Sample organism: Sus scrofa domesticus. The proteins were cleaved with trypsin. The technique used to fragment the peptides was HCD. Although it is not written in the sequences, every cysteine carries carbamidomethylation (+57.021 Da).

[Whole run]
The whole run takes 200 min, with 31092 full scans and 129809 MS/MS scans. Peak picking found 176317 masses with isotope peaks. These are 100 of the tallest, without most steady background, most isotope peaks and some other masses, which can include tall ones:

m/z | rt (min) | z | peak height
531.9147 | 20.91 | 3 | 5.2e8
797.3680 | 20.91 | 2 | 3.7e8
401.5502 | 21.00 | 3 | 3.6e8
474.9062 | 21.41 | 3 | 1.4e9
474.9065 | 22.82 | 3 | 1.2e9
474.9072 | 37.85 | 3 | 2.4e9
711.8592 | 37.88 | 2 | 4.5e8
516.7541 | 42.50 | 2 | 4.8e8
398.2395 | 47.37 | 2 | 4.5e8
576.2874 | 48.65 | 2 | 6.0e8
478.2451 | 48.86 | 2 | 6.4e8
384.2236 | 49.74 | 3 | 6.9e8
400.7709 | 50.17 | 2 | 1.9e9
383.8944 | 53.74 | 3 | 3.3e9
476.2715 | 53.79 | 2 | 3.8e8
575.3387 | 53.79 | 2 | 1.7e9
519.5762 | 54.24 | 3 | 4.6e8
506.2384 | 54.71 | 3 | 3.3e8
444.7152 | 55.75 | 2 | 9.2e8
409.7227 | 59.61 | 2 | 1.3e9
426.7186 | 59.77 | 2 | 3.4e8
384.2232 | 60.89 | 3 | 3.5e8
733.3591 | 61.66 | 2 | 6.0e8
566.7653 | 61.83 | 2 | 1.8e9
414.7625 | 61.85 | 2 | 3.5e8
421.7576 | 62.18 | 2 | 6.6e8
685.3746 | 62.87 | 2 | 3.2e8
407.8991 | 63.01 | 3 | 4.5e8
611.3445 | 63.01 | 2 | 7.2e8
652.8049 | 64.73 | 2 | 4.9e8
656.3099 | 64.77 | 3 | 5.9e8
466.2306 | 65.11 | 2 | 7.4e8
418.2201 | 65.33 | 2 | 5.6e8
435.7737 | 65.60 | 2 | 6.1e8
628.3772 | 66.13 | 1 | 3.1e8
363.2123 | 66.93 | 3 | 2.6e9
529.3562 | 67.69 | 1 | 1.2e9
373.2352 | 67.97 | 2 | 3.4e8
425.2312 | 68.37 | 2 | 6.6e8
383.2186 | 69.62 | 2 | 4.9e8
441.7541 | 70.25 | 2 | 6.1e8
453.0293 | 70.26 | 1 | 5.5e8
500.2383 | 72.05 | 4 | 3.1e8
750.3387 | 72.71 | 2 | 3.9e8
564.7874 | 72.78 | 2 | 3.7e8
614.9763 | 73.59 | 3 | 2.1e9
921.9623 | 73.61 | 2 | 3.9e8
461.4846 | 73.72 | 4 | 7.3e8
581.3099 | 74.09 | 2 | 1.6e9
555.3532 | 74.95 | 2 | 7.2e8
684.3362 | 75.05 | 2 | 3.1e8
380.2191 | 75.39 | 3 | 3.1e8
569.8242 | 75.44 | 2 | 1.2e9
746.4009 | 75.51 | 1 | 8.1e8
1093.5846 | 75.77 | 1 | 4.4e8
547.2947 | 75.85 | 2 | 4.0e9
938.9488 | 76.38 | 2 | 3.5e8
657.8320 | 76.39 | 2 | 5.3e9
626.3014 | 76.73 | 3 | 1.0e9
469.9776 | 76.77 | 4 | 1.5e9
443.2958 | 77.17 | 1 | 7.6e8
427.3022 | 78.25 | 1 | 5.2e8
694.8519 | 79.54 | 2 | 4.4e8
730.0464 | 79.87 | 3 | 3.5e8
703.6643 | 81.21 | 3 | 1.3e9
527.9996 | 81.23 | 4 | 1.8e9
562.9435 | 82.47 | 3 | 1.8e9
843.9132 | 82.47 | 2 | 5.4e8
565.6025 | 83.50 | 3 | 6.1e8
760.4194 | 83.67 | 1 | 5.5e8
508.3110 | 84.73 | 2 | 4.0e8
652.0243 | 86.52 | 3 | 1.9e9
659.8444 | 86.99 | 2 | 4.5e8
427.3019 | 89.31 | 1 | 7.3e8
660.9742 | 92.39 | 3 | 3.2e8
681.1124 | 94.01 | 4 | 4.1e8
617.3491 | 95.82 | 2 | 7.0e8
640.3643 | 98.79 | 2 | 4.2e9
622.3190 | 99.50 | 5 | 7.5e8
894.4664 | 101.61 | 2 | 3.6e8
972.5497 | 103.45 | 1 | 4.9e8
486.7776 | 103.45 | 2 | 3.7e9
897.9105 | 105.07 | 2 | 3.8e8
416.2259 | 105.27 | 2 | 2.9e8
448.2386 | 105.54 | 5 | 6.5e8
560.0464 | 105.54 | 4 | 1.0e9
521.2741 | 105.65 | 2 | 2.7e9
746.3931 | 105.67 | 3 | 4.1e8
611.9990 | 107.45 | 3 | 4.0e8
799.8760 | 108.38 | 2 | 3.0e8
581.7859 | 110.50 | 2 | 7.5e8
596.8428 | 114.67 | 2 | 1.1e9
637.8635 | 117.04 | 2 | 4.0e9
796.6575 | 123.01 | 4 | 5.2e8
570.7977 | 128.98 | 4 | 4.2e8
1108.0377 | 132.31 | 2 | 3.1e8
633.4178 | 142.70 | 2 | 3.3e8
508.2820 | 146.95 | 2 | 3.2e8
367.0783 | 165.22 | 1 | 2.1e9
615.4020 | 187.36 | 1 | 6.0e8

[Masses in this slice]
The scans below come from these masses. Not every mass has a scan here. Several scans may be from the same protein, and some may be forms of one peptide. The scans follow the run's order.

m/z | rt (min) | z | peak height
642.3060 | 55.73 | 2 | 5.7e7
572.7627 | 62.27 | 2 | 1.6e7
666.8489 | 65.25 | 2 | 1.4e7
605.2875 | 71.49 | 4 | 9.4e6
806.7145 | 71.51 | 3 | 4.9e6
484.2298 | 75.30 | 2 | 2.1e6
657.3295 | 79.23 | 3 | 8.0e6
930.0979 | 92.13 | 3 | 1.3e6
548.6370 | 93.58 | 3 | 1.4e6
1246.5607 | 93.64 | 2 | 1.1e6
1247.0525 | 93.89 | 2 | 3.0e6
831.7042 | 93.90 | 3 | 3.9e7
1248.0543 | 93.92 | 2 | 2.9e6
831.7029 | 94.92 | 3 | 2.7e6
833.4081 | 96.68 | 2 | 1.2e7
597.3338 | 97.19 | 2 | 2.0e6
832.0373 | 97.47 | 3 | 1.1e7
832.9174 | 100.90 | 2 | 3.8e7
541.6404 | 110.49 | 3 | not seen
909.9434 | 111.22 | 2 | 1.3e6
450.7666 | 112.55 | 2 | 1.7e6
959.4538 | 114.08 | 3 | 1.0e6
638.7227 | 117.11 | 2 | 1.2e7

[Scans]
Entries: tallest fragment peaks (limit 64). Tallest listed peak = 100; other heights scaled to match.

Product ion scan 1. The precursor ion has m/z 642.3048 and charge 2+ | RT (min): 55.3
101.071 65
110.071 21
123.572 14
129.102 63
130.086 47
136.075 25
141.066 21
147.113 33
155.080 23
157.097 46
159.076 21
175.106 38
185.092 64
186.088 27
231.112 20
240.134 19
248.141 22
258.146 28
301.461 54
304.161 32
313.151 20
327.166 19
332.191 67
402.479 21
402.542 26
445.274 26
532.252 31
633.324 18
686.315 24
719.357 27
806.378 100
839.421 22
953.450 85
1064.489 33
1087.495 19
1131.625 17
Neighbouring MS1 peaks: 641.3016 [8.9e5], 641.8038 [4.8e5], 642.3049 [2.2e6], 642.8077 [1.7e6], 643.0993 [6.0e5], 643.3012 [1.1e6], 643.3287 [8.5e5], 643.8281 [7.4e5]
What it could be:
#1 TTQFSCNLGQK 99%
Peak assignments: 147.113 [y1+], 332.191 [y3+], 445.274 [y4+], 719.357 [y6+], 806.378 [y7+], 953.450 [y8+], 129.102 [y1-H2O+], 130.086 [y1-NH3+], 258.146 [y2-NH3+], 1064.489 [y9-NH3+], 532.252 [y9-H2O++], 185.092 [b2-H2O+], 313.151 [b3-H2O+], 175.106 [a2+], 186.088 [GQ internal], 101.071 [Imm-Q]

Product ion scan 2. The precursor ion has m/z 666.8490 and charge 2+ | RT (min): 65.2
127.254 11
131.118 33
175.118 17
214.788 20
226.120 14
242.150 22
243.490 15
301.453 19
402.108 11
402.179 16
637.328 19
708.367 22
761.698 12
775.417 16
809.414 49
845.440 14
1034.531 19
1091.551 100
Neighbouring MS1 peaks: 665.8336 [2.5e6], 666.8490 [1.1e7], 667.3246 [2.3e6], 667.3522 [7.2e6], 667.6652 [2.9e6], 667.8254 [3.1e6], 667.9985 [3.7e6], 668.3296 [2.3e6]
What it could be:
#1 LQGPQTAAEVYR 99%
Peak assignments: 175.118 [y1+], 637.328 [y5+], 708.367 [y6+], 809.414 [y7+], 1034.531 [y9+], 1091.551 [y10+], 242.150 [b2+], 226.120 [PQ internal]

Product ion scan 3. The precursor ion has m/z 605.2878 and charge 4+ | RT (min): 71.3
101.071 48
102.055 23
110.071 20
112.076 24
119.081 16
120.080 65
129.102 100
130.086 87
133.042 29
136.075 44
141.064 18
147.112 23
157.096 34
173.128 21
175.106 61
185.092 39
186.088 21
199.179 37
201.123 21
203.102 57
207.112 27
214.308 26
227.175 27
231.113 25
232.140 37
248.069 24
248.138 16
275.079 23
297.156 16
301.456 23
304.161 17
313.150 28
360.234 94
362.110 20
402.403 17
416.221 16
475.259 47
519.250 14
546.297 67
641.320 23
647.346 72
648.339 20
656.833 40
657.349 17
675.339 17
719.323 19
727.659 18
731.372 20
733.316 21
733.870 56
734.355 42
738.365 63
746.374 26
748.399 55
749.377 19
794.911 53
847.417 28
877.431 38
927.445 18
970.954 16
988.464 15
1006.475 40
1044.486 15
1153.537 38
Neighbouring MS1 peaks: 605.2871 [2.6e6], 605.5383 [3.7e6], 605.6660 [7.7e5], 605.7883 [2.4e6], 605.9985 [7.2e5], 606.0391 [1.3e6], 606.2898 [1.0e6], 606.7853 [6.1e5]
What it could be:
#1 TTQFSCNLGQKFEETTADGRK 99%
Peak assignments: 147.112 [y1+], 360.234 [y3+], 475.259 [y4+], 546.297 [y5+], 647.346 [y6+], 748.399 [y7+], 877.431 [y8+], 1006.475 [y9+], 1153.537 [y10+], 641.320 [y11++], 733.870 [y13++], 847.417 [y15++], 927.445 [y16++], 970.954 [y17++], 1044.486 [y18++], 203.102 [b2+], 129.102 [y1-H2O+], 130.086 [y1-NH3+], 731.372 [y7-NH3+], 988.464 [y9-H2O+], 185.092 [b2-H2O+], 313.150 [b3-H2O+], 175.106 [a2+], 186.088 [GQ internal], 248.069 [SC internal], 275.079 [CN internal], 362.110 [SCN internal], 101.071 [Imm-Q], 102.055 [Imm-E], 120.080 [Imm-F], 133.042 [Imm-C(cam)]

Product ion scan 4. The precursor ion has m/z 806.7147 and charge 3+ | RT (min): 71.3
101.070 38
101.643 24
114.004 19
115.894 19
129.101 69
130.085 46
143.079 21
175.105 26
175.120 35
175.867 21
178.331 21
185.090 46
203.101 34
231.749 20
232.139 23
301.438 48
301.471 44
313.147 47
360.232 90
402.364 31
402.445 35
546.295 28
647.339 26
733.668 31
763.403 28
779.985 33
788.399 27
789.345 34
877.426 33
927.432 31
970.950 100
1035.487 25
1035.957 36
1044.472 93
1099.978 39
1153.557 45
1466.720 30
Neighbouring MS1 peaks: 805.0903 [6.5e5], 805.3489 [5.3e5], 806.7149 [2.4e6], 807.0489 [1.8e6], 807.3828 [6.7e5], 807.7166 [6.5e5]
Same neutral mass as scan 3, at another charge and at about the same time. The peaks in common include scan 3's b2+, y3+, y5+, y6+, y8+, y16++, y17++ and y18++.
What it could be:
#1 TTQFSCNLGQKFEETTADGRK 90%
Peak assignments: 360.232 [y3+], 546.295 [y5+], 647.339 [y6+], 877.426 [y8+], 1466.720 [y13+], 927.432 [y16++], 970.950 [y17++], 1044.472 [y18++], 203.101 [b2+], 129.101 [y1-H2O+], 130.085 [y1-NH3+], 1035.487 [y18-H2O++], 1035.957 [y18-NH3++], 185.090 [b2-H2O+], 313.147 [b3-H2O+], 175.105 [a2+], 101.070 [Imm-Q]

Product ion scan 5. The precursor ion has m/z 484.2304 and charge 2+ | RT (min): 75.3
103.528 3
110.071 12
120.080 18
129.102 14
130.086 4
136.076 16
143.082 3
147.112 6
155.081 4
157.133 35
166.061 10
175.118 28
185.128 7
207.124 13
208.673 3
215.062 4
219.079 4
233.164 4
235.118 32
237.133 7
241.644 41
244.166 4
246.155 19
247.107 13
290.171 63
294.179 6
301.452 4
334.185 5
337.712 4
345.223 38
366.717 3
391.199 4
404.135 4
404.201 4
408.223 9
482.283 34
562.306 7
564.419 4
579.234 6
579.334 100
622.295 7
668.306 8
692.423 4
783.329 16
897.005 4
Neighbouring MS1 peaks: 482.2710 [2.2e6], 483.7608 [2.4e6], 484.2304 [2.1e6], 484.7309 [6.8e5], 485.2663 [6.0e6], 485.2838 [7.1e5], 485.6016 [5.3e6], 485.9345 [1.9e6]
What it could be:
#1 ALDMENFK 99%
Peak assignments: 147.112 [y1+], 294.179 [y2+], 408.223 [y3+], 668.306 [y5+], 783.329 [y6+], 185.128 [b2+], 129.102 [y1-H2O+], 130.086 [y1-NH3+], 391.199 [y3-NH3+], 157.133 [a2+], 120.080 [Imm-F]

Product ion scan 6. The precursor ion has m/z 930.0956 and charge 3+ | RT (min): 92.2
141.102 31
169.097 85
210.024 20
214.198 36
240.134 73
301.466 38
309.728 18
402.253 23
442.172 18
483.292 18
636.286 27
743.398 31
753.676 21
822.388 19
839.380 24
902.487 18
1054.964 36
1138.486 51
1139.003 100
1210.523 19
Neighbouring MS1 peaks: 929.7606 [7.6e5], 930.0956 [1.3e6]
What it could be:
#1 TGLPAAPATDEGLTSGHSDWSVGSEESK isolated at M+2 60%
Peak assignments: 636.286 [y6+], 822.388 [y8+], 1210.523 [y11+], 1138.486 [y22++], 1139.003 [b24-H2O++], 240.134 [PAA internal]

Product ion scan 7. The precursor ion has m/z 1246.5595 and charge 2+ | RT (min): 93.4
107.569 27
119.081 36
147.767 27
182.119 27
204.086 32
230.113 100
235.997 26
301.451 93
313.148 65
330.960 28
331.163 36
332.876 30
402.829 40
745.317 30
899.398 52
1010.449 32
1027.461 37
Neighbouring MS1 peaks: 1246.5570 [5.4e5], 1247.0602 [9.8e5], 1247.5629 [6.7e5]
What it could be:
#1 TQTVCDFTNGELVQHQEWDGK 60%
Peak assignments: 899.398 [y7+], 1027.461 [y8+], 230.113 [b2+], 331.163 [b3+], 745.317 [y6-NH3+], 1010.449 [y8-NH3+], 313.148 [b3-H2O+]

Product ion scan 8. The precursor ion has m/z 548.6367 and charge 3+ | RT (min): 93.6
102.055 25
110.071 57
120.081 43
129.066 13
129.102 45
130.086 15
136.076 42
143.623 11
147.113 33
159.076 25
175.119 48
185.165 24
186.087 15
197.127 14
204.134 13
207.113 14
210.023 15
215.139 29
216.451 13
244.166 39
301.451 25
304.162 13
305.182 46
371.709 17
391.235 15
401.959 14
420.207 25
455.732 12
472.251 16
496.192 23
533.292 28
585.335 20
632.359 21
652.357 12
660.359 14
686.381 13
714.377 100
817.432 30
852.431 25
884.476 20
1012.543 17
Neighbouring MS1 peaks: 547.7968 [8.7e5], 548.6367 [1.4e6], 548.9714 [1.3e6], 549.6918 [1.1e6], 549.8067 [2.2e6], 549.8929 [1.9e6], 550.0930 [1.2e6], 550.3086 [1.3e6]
What it could be:
#1 SREVLELGQVLDTGK 99%
Peak assignments: 147.113 [y1+], 204.134 [y2+], 305.182 [y3+], 420.207 [y4+], 533.292 [y5+], 632.359 [y6+], 817.432 [y8+], 472.251 [b4+], 585.335 [b5+], 714.377 [b6+], 884.476 [b8+], 1012.543 [b9+], 129.102 [y1-H2O+], 130.086 [y1-NH3+], 371.709 [y7-H2O++], 686.381 [a6+], 102.055 [Imm-E]

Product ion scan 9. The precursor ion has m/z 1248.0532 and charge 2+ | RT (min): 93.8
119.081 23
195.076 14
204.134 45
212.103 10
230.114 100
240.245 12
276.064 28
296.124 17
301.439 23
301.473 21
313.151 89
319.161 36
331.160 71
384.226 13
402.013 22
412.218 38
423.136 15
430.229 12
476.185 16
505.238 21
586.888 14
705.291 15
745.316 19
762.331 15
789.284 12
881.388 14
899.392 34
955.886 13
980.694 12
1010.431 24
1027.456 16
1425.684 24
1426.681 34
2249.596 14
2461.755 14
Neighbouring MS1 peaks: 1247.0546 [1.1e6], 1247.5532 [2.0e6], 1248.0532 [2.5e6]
What it could be:
#1 TQTVCDFTN[+0.9840]GELVQHQEWDGK isolated at M+2 90%
Peak assignments: 204.134 [y2+], 319.161 [y3+], 505.238 [y4+], 762.331 [y6+], 899.392 [y7+], 1027.456 [y8+], 1425.684 [y12+], 230.114 [b2+], 331.160 [b3+], 430.229 [b4+], 705.291 [b6+], 745.316 [y6-NH3+], 881.388 [y7-H2O+], 1010.431 [y8-NH3+], 212.103 [b2-H2O+], 313.151 [b3-H2O+], 412.218 [b4-H2O+], 276.064 [CD internal], 1426.681 [y12+ isotope]

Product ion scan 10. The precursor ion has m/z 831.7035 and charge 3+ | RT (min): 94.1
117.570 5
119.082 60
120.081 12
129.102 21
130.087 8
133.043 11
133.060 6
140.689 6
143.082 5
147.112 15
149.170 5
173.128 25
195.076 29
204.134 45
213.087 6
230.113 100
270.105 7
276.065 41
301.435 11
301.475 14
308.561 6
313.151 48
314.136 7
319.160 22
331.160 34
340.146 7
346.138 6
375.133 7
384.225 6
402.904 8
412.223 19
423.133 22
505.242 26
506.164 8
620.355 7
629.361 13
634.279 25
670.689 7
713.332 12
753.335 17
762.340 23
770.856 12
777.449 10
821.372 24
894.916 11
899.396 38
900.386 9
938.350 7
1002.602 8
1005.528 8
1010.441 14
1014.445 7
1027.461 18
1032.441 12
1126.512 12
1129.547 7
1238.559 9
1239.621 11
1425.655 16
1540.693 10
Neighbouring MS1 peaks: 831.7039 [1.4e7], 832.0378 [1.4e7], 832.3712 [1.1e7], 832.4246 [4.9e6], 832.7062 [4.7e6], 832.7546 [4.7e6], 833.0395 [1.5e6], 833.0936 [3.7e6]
What it could be:
#1 TQTVCDFTN[+0.9840]GELVQHQEWDGK 99%
Peak assignments: 147.112 [y1+], 204.134 [y2+], 319.160 [y3+], 505.242 [y4+], 634.279 [y5+], 762.340 [y6+], 899.396 [y7+], 1027.461 [y8+], 1126.512 [y9+], 1239.621 [y10+], 1425.655 [y12+], 713.332 [y12++], 1540.693 [y13+], 770.856 [y13++], 821.372 [y14++], 894.916 [y15++], 1032.441 [y17++], 230.113 [b2+], 331.160 [b3+], 129.102 [y1-H2O+], 130.087 [y1-NH3+], 1010.441 [y8-NH3+], 213.087 [b2-NH3+], 313.151 [b3-H2O+], 314.136 [b3-NH3+], 412.223 [b4-H2O+], 276.065 [CD internal], 375.133 [VCD internal], 423.133 [CDF internal], 120.081 [Imm-F], 133.043 [Imm-C(cam)]

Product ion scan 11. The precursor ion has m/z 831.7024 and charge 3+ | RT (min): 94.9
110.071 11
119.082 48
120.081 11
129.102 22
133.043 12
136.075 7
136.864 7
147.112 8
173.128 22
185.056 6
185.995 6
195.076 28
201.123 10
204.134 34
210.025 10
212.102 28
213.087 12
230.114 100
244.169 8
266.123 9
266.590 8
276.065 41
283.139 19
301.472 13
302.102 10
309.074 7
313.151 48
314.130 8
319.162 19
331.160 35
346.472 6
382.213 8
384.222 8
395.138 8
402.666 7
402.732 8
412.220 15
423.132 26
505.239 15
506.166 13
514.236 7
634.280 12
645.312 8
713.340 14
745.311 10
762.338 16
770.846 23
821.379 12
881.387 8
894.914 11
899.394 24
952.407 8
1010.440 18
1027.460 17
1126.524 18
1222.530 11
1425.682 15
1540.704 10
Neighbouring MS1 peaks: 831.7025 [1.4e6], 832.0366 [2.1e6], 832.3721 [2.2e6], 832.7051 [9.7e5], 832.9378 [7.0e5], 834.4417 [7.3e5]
The same precursor as scan 10. Recurring here: scan 10's y8+, y9+, y12+, y12++, y13+, y13++, y14++ and y15++.
What it could be:
#1 TQTVCDFTN[+0.9840]GELVQHQEWDGK 99%
Peak assignments: 147.112 [y1+], 204.134 [y2+], 319.162 [y3+], 505.239 [y4+], 634.280 [y5+], 762.338 [y6+], 899.394 [y7+], 1027.460 [y8+], 514.236 [y8++], 1126.524 [y9+], 1425.682 [y12+], 713.340 [y12++], 1540.704 [y13+], 770.846 [y13++], 821.379 [y14++], 894.914 [y15++], 952.407 [y16++], 230.114 [b2+], 331.160 [b3+], 129.102 [y1-H2O+], 745.311 [y6-NH3+], 881.387 [y7-H2O+], 1010.440 [y8-NH3+], 212.102 [b2-H2O+], 213.087 [b2-NH3+], 313.151 [b3-H2O+], 314.130 [b3-NH3+], 412.220 [b4-H2O+], 173.128 [TV-CO internal], 201.123 [TV internal], 266.123 [QH internal], 276.065 [CD internal], 423.132 [CDF internal], 110.071 [Imm-H], 120.081 [Imm-F], 133.043 [Imm-C(cam)]

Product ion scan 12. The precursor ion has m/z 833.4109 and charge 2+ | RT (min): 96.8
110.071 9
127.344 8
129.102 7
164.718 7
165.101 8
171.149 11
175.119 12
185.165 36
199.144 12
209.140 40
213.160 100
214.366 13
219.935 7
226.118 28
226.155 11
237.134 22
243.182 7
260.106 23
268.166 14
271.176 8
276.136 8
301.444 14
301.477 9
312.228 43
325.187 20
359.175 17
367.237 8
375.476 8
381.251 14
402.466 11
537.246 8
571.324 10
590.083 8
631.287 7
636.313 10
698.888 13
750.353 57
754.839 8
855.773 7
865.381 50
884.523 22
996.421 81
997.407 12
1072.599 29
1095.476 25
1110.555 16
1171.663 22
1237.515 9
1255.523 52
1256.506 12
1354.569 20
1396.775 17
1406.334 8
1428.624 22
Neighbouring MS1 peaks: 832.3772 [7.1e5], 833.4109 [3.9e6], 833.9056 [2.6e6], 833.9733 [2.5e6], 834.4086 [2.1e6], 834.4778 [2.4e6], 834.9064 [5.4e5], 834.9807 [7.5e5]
What it could be:
#1 LVVVCVMN[+0.9840]NVTCTR 95%
Peak assignments: 175.119 [y1+], 537.246 [y4+], 636.313 [y5+], 750.353 [y6+], 865.381 [y7+], 996.421 [y8+], 1095.476 [y9+], 1255.523 [y10+], 213.160 [b2+], 312.228 [b3+], 571.324 [b5+], 1237.515 [y10-H2O+], 185.165 [a2+], 171.149 [VV-CO internal], 199.144 [VV internal], 260.106 [VC internal], 359.175 [VVC internal]

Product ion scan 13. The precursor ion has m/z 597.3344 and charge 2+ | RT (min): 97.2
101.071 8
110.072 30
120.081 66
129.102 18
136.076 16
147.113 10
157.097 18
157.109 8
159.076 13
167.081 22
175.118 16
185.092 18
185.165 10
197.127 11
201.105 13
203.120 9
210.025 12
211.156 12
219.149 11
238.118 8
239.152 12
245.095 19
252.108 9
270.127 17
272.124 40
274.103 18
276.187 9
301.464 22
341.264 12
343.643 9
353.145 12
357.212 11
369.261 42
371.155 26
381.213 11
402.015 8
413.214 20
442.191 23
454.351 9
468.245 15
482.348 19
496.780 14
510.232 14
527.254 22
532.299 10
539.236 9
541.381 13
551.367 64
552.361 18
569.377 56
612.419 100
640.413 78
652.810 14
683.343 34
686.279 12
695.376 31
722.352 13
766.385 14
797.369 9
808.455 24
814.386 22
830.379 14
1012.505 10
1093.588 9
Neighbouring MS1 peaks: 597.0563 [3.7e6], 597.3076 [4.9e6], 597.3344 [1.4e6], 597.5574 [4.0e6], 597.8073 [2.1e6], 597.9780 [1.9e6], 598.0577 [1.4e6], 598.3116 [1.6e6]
What it could be:
#1 VGDLLVQSFSK isolated at M+1 99%
Peak assignments: 147.113 [y1+], 381.213 [y3+], 468.245 [y4+], 695.376 [y6+], 808.455 [y7+], 1093.588 [y10+], 157.097 [b2+], 272.124 [b3+], 129.102 [a2+], 101.071 [Imm-Q], 120.081 [Imm-F]

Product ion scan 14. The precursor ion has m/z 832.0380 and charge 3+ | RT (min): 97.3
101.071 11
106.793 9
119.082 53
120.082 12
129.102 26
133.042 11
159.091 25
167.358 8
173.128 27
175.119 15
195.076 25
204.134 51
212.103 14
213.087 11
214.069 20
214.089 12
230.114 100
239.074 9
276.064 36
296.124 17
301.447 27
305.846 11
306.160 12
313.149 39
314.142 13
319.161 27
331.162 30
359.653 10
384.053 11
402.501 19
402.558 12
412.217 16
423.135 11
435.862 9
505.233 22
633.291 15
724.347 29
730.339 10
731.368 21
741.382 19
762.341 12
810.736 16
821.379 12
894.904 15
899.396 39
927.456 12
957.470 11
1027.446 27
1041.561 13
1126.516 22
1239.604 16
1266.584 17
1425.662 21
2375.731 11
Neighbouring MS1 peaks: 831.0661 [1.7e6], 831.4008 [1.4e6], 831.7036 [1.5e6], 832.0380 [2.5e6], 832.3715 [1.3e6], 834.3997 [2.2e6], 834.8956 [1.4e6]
What it could be:
#1 TQTVCDFTN[+0.9840]GELVQHQEWDGK isolated at M+1 90%
Peak assignments: 204.134 [y2+], 319.161 [y3+], 505.233 [y4+], 762.341 [y6+], 899.396 [y7+], 1027.446 [y8+], 1126.516 [y9+], 1239.604 [y10+], 1425.662 [y12+], 821.379 [y14++], 894.904 [y15++], 230.114 [b2+], 331.162 [b3+], 129.102 [y1-H2O+], 212.103 [b2-H2O+], 213.087 [b2-NH3+], 313.149 [b3-H2O+], 412.217 [b4-H2O+], 276.064 [CD internal], 101.071 [Imm-Q], 120.082 [Imm-F], 133.042 [Imm-C(cam)], 159.091 [Imm-W]

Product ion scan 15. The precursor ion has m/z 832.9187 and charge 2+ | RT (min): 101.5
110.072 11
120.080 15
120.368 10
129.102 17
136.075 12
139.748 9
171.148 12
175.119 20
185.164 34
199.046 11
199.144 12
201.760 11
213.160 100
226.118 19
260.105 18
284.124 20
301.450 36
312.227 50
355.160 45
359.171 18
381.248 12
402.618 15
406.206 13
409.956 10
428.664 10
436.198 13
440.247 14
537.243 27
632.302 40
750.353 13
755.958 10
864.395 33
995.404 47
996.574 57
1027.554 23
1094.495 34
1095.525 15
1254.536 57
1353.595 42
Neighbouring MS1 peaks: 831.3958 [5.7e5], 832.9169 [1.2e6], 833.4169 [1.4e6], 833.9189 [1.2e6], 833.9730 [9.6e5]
Against scan 12, this peptide measures about 0.98 Da lighter. Recurring here: that scan's b2+, b3+, y1+, y4+ and y6+. Moved by the same mass: that scan's y7+ to 864.395, y9+ to 1094.495, y10+ to 1254.536.
What it could be:
#1 LVVVCVMNNVTCTR 99%
Peak assignments: 175.119 [y1+], 436.198 [y3+], 537.243 [y4+], 750.353 [y6+], 864.395 [y7+], 1094.495 [y9+], 1254.536 [y10+], 1353.595 [y11+], 213.160 [b2+], 312.227 [b3+], 185.164 [a2+], 171.148 [VV-CO internal], 199.144 [VV internal], 260.105 [VC internal], 359.171 [VVC internal]

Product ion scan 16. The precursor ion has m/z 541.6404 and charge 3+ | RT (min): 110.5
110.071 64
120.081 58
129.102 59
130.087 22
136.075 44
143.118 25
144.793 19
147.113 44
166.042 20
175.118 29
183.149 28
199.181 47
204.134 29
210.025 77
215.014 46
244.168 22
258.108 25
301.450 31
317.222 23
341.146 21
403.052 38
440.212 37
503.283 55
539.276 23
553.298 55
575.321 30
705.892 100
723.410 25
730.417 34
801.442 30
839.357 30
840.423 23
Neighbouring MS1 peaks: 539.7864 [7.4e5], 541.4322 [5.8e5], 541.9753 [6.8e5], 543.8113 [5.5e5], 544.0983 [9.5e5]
What it could be:
#1 LPENVVAVANLGEAVK 90%
Peak assignments: 147.113 [y1+], 317.222 [y3+], 503.283 [y5+], 730.417 [y7+], 801.442 [y8+], 553.298 [b5+], 723.410 [b7+], 129.102 [y1-H2O+], 130.087 [y1-NH3+], 183.149 [a2+], 258.108 [GEA internal], 341.146 [PEN internal], 440.212 [PENV internal]

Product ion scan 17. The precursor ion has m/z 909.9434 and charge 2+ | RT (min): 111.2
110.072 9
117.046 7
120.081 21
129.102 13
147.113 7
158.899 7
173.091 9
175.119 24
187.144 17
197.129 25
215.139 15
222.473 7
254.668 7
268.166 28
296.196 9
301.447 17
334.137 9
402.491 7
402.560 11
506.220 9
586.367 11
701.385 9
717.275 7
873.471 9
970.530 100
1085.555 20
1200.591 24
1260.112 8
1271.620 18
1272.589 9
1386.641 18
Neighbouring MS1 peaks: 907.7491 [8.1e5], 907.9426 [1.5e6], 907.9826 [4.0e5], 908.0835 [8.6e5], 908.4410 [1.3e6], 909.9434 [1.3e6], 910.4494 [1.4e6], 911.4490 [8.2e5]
What it could be:
#1 ITAFDADDPATDNALLR 99%
Peak assignments: 175.119 [y1+], 586.367 [y5+], 701.385 [y6+], 873.471 [y8+], 970.530 [y9+], 1085.555 [y10+], 1200.591 [y11+], 1271.620 [y12+], 1386.641 [y13+], 215.139 [b2+], 197.129 [b2-H2O+], 268.166 [b3-H2O+], 187.144 [a2+], 173.091 [TA internal], 334.137 [AFD internal], 120.081 [Imm-F]

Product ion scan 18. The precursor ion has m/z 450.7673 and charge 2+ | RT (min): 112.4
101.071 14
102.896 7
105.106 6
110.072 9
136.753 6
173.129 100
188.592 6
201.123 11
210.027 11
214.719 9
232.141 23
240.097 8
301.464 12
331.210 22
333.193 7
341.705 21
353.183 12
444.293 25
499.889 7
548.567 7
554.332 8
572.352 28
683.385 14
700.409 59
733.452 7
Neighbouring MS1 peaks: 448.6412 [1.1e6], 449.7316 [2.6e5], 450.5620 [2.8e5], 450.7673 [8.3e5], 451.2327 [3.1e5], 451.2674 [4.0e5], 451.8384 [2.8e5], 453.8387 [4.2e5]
What it could be:
#1 SIQQLVGR 99%
Peak assignments: 232.141 [y2+], 331.210 [y3+], 444.293 [y4+], 572.352 [y5+], 700.409 [y6+], 201.123 [b2+], 683.385 [y6-NH3+], 173.129 [a2+], 101.071 [Imm-Q]

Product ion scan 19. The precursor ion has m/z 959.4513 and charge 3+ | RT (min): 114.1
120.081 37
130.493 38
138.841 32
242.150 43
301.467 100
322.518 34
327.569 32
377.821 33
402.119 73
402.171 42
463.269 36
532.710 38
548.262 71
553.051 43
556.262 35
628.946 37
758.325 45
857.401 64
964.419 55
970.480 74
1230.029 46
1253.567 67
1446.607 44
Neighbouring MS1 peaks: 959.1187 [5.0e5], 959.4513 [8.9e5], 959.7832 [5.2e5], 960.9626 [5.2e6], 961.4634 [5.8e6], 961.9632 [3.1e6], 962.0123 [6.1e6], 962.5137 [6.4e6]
What it could be:
#1 FLCEAHVLPAAETACLQETWTGNEK isolated at M+1 60%
Peak assignments: 548.262 [y5+], 964.419 [y8+], 758.325 [b6+], 857.401 [b7+], 970.480 [b8+], 120.081 [Imm-F]

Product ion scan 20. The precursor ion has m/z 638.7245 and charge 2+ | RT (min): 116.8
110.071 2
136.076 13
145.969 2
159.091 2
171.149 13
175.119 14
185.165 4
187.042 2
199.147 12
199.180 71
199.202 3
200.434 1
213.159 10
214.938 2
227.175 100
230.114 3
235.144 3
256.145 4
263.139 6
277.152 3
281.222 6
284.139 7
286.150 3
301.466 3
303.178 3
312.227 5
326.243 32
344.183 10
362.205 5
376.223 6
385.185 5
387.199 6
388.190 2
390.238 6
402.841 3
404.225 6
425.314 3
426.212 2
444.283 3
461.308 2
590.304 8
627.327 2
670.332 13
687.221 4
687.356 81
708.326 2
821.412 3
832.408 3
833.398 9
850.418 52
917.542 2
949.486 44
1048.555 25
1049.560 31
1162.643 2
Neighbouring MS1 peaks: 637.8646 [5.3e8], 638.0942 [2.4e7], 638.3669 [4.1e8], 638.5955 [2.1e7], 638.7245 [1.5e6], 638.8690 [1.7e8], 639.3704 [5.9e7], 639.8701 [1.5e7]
What it could be: no reliable match
Some peaks fit a peptide that may have been co-isolated: LLVVYPWTQR, charge 2, m/z 637.86; its peaks: 175.119 [y1+], 227.175 [b2+], 303.178 [y2+], 326.243 [b3+], 404.225 [y3+], 425.314 [b4+], 590.304 [y4+], 687.356 [y5+], 850.418 [y6+], 949.486 [y7+], 1048.555 [y8+]

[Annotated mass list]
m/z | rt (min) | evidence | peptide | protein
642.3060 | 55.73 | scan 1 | TTQFSCNLGQK | Cytosolic fatty-acid binding proteins domain-containing protein (A0A4X1UGF3)
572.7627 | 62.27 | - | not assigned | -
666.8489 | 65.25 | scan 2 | LQGPQTAAEVYR | Glycerol-3-phosphate dehydrogenase [NAD(+)] (A0A8D1VXZ8)
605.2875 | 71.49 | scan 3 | TTQFSCNLGQKFEETTADGRK | Cytosolic fatty-acid binding proteins domain-containing protein (A0A4X1UGF3)
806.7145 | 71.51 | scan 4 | TTQFSCNLGQKFEETTADGRK | Cytosolic fatty-acid binding proteins domain-containing protein (A0A4X1UGF3)
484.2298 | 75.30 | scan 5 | ALDMENFK | ITIH2
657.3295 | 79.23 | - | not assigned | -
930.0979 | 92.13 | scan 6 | TGLPAAPATDEGLTSGHSDWSVGSEESK isolated at M+2 (uncertain) | Rho guanine nucleotide exchange factor 17 (A0A8D0ZJ75), if the peptide is right
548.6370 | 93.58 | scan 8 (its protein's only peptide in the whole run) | SREVLELGQVLDTGK | CNPY4 (rests on one peptide)
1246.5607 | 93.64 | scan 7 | TQTVCDFTNGELVQHQEWDGK (uncertain) | Cytosolic fatty-acid binding proteins domain-containing protein (A0A4X1UGF3), if the peptide is right
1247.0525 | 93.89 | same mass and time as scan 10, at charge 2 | TQTVCDFTN[+0.9840]GELVQHQEWDGK | Cytosolic fatty-acid binding proteins domain-containing protein (A0A4X1UGF3)
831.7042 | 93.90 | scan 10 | TQTVCDFTN[+0.9840]GELVQHQEWDGK | Cytosolic fatty-acid binding proteins domain-containing protein (A0A4X1UGF3)
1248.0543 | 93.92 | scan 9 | TQTVCDFTN[+0.9840]GELVQHQEWDGK isolated at M+2 | Cytosolic fatty-acid binding proteins domain-containing protein (A0A4X1UGF3)
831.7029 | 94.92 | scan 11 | TQTVCDFTN[+0.9840]GELVQHQEWDGK | Cytosolic fatty-acid binding proteins domain-containing protein (A0A4X1UGF3)
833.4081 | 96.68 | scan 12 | LVVVCVMN[+0.9840]NVTCTR | Cytosolic fatty-acid binding proteins domain-containing protein (A0A4X1UGF3)
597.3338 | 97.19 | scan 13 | VGDLLVQSFSK isolated at M+1 | Rho guanine nucleotide exchange factor 17 (A0A8D0ZJ75)
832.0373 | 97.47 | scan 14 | TQTVCDFTN[+0.9840]GELVQHQEWDGK isolated at M+1 | Cytosolic fatty-acid binding proteins domain-containing protein (A0A4X1UGF3)
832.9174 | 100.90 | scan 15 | LVVVCVMNNVTCTR | Cytosolic fatty-acid binding proteins domain-containing protein (A0A4X1UGF3)
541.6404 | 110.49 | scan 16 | LPENVVAVANLGEAVK | Glycerol-3-phosphate dehydrogenase [NAD(+)] (A0A8D1VXZ8)
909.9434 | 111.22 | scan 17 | ITAFDADDPATDNALLR | CDH13
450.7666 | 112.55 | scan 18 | SIQQLVGR | Cytosolic fatty-acid binding proteins domain-containing protein (A0A4X1UGF3)
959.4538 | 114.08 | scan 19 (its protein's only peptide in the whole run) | FLCEAHVLPAAETACLQETWTGNEK isolated at M+1 (uncertain) | CNPY4, if the peptide is right (rests on one peptide)
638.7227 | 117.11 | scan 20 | not assigned | -

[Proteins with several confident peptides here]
- Scans 1, 3, 4, 9, 10, 11, 12, 14, 15 and 18: 5 peptides of Cytosolic fatty-acid binding proteins domain-containing protein (A0A4X1UGF3). These scans cover residues 102-109, 161-202 and 215-228 of its 234 residues. Scan 7 may belong here too.
- Scans 2 and 16: 2 peptides of Glycerol-3-phosphate dehydrogenase [NAD(+)] (A0A8D1VXZ8). These scans cover residues 71-86 and 311-322 of its 363 residues.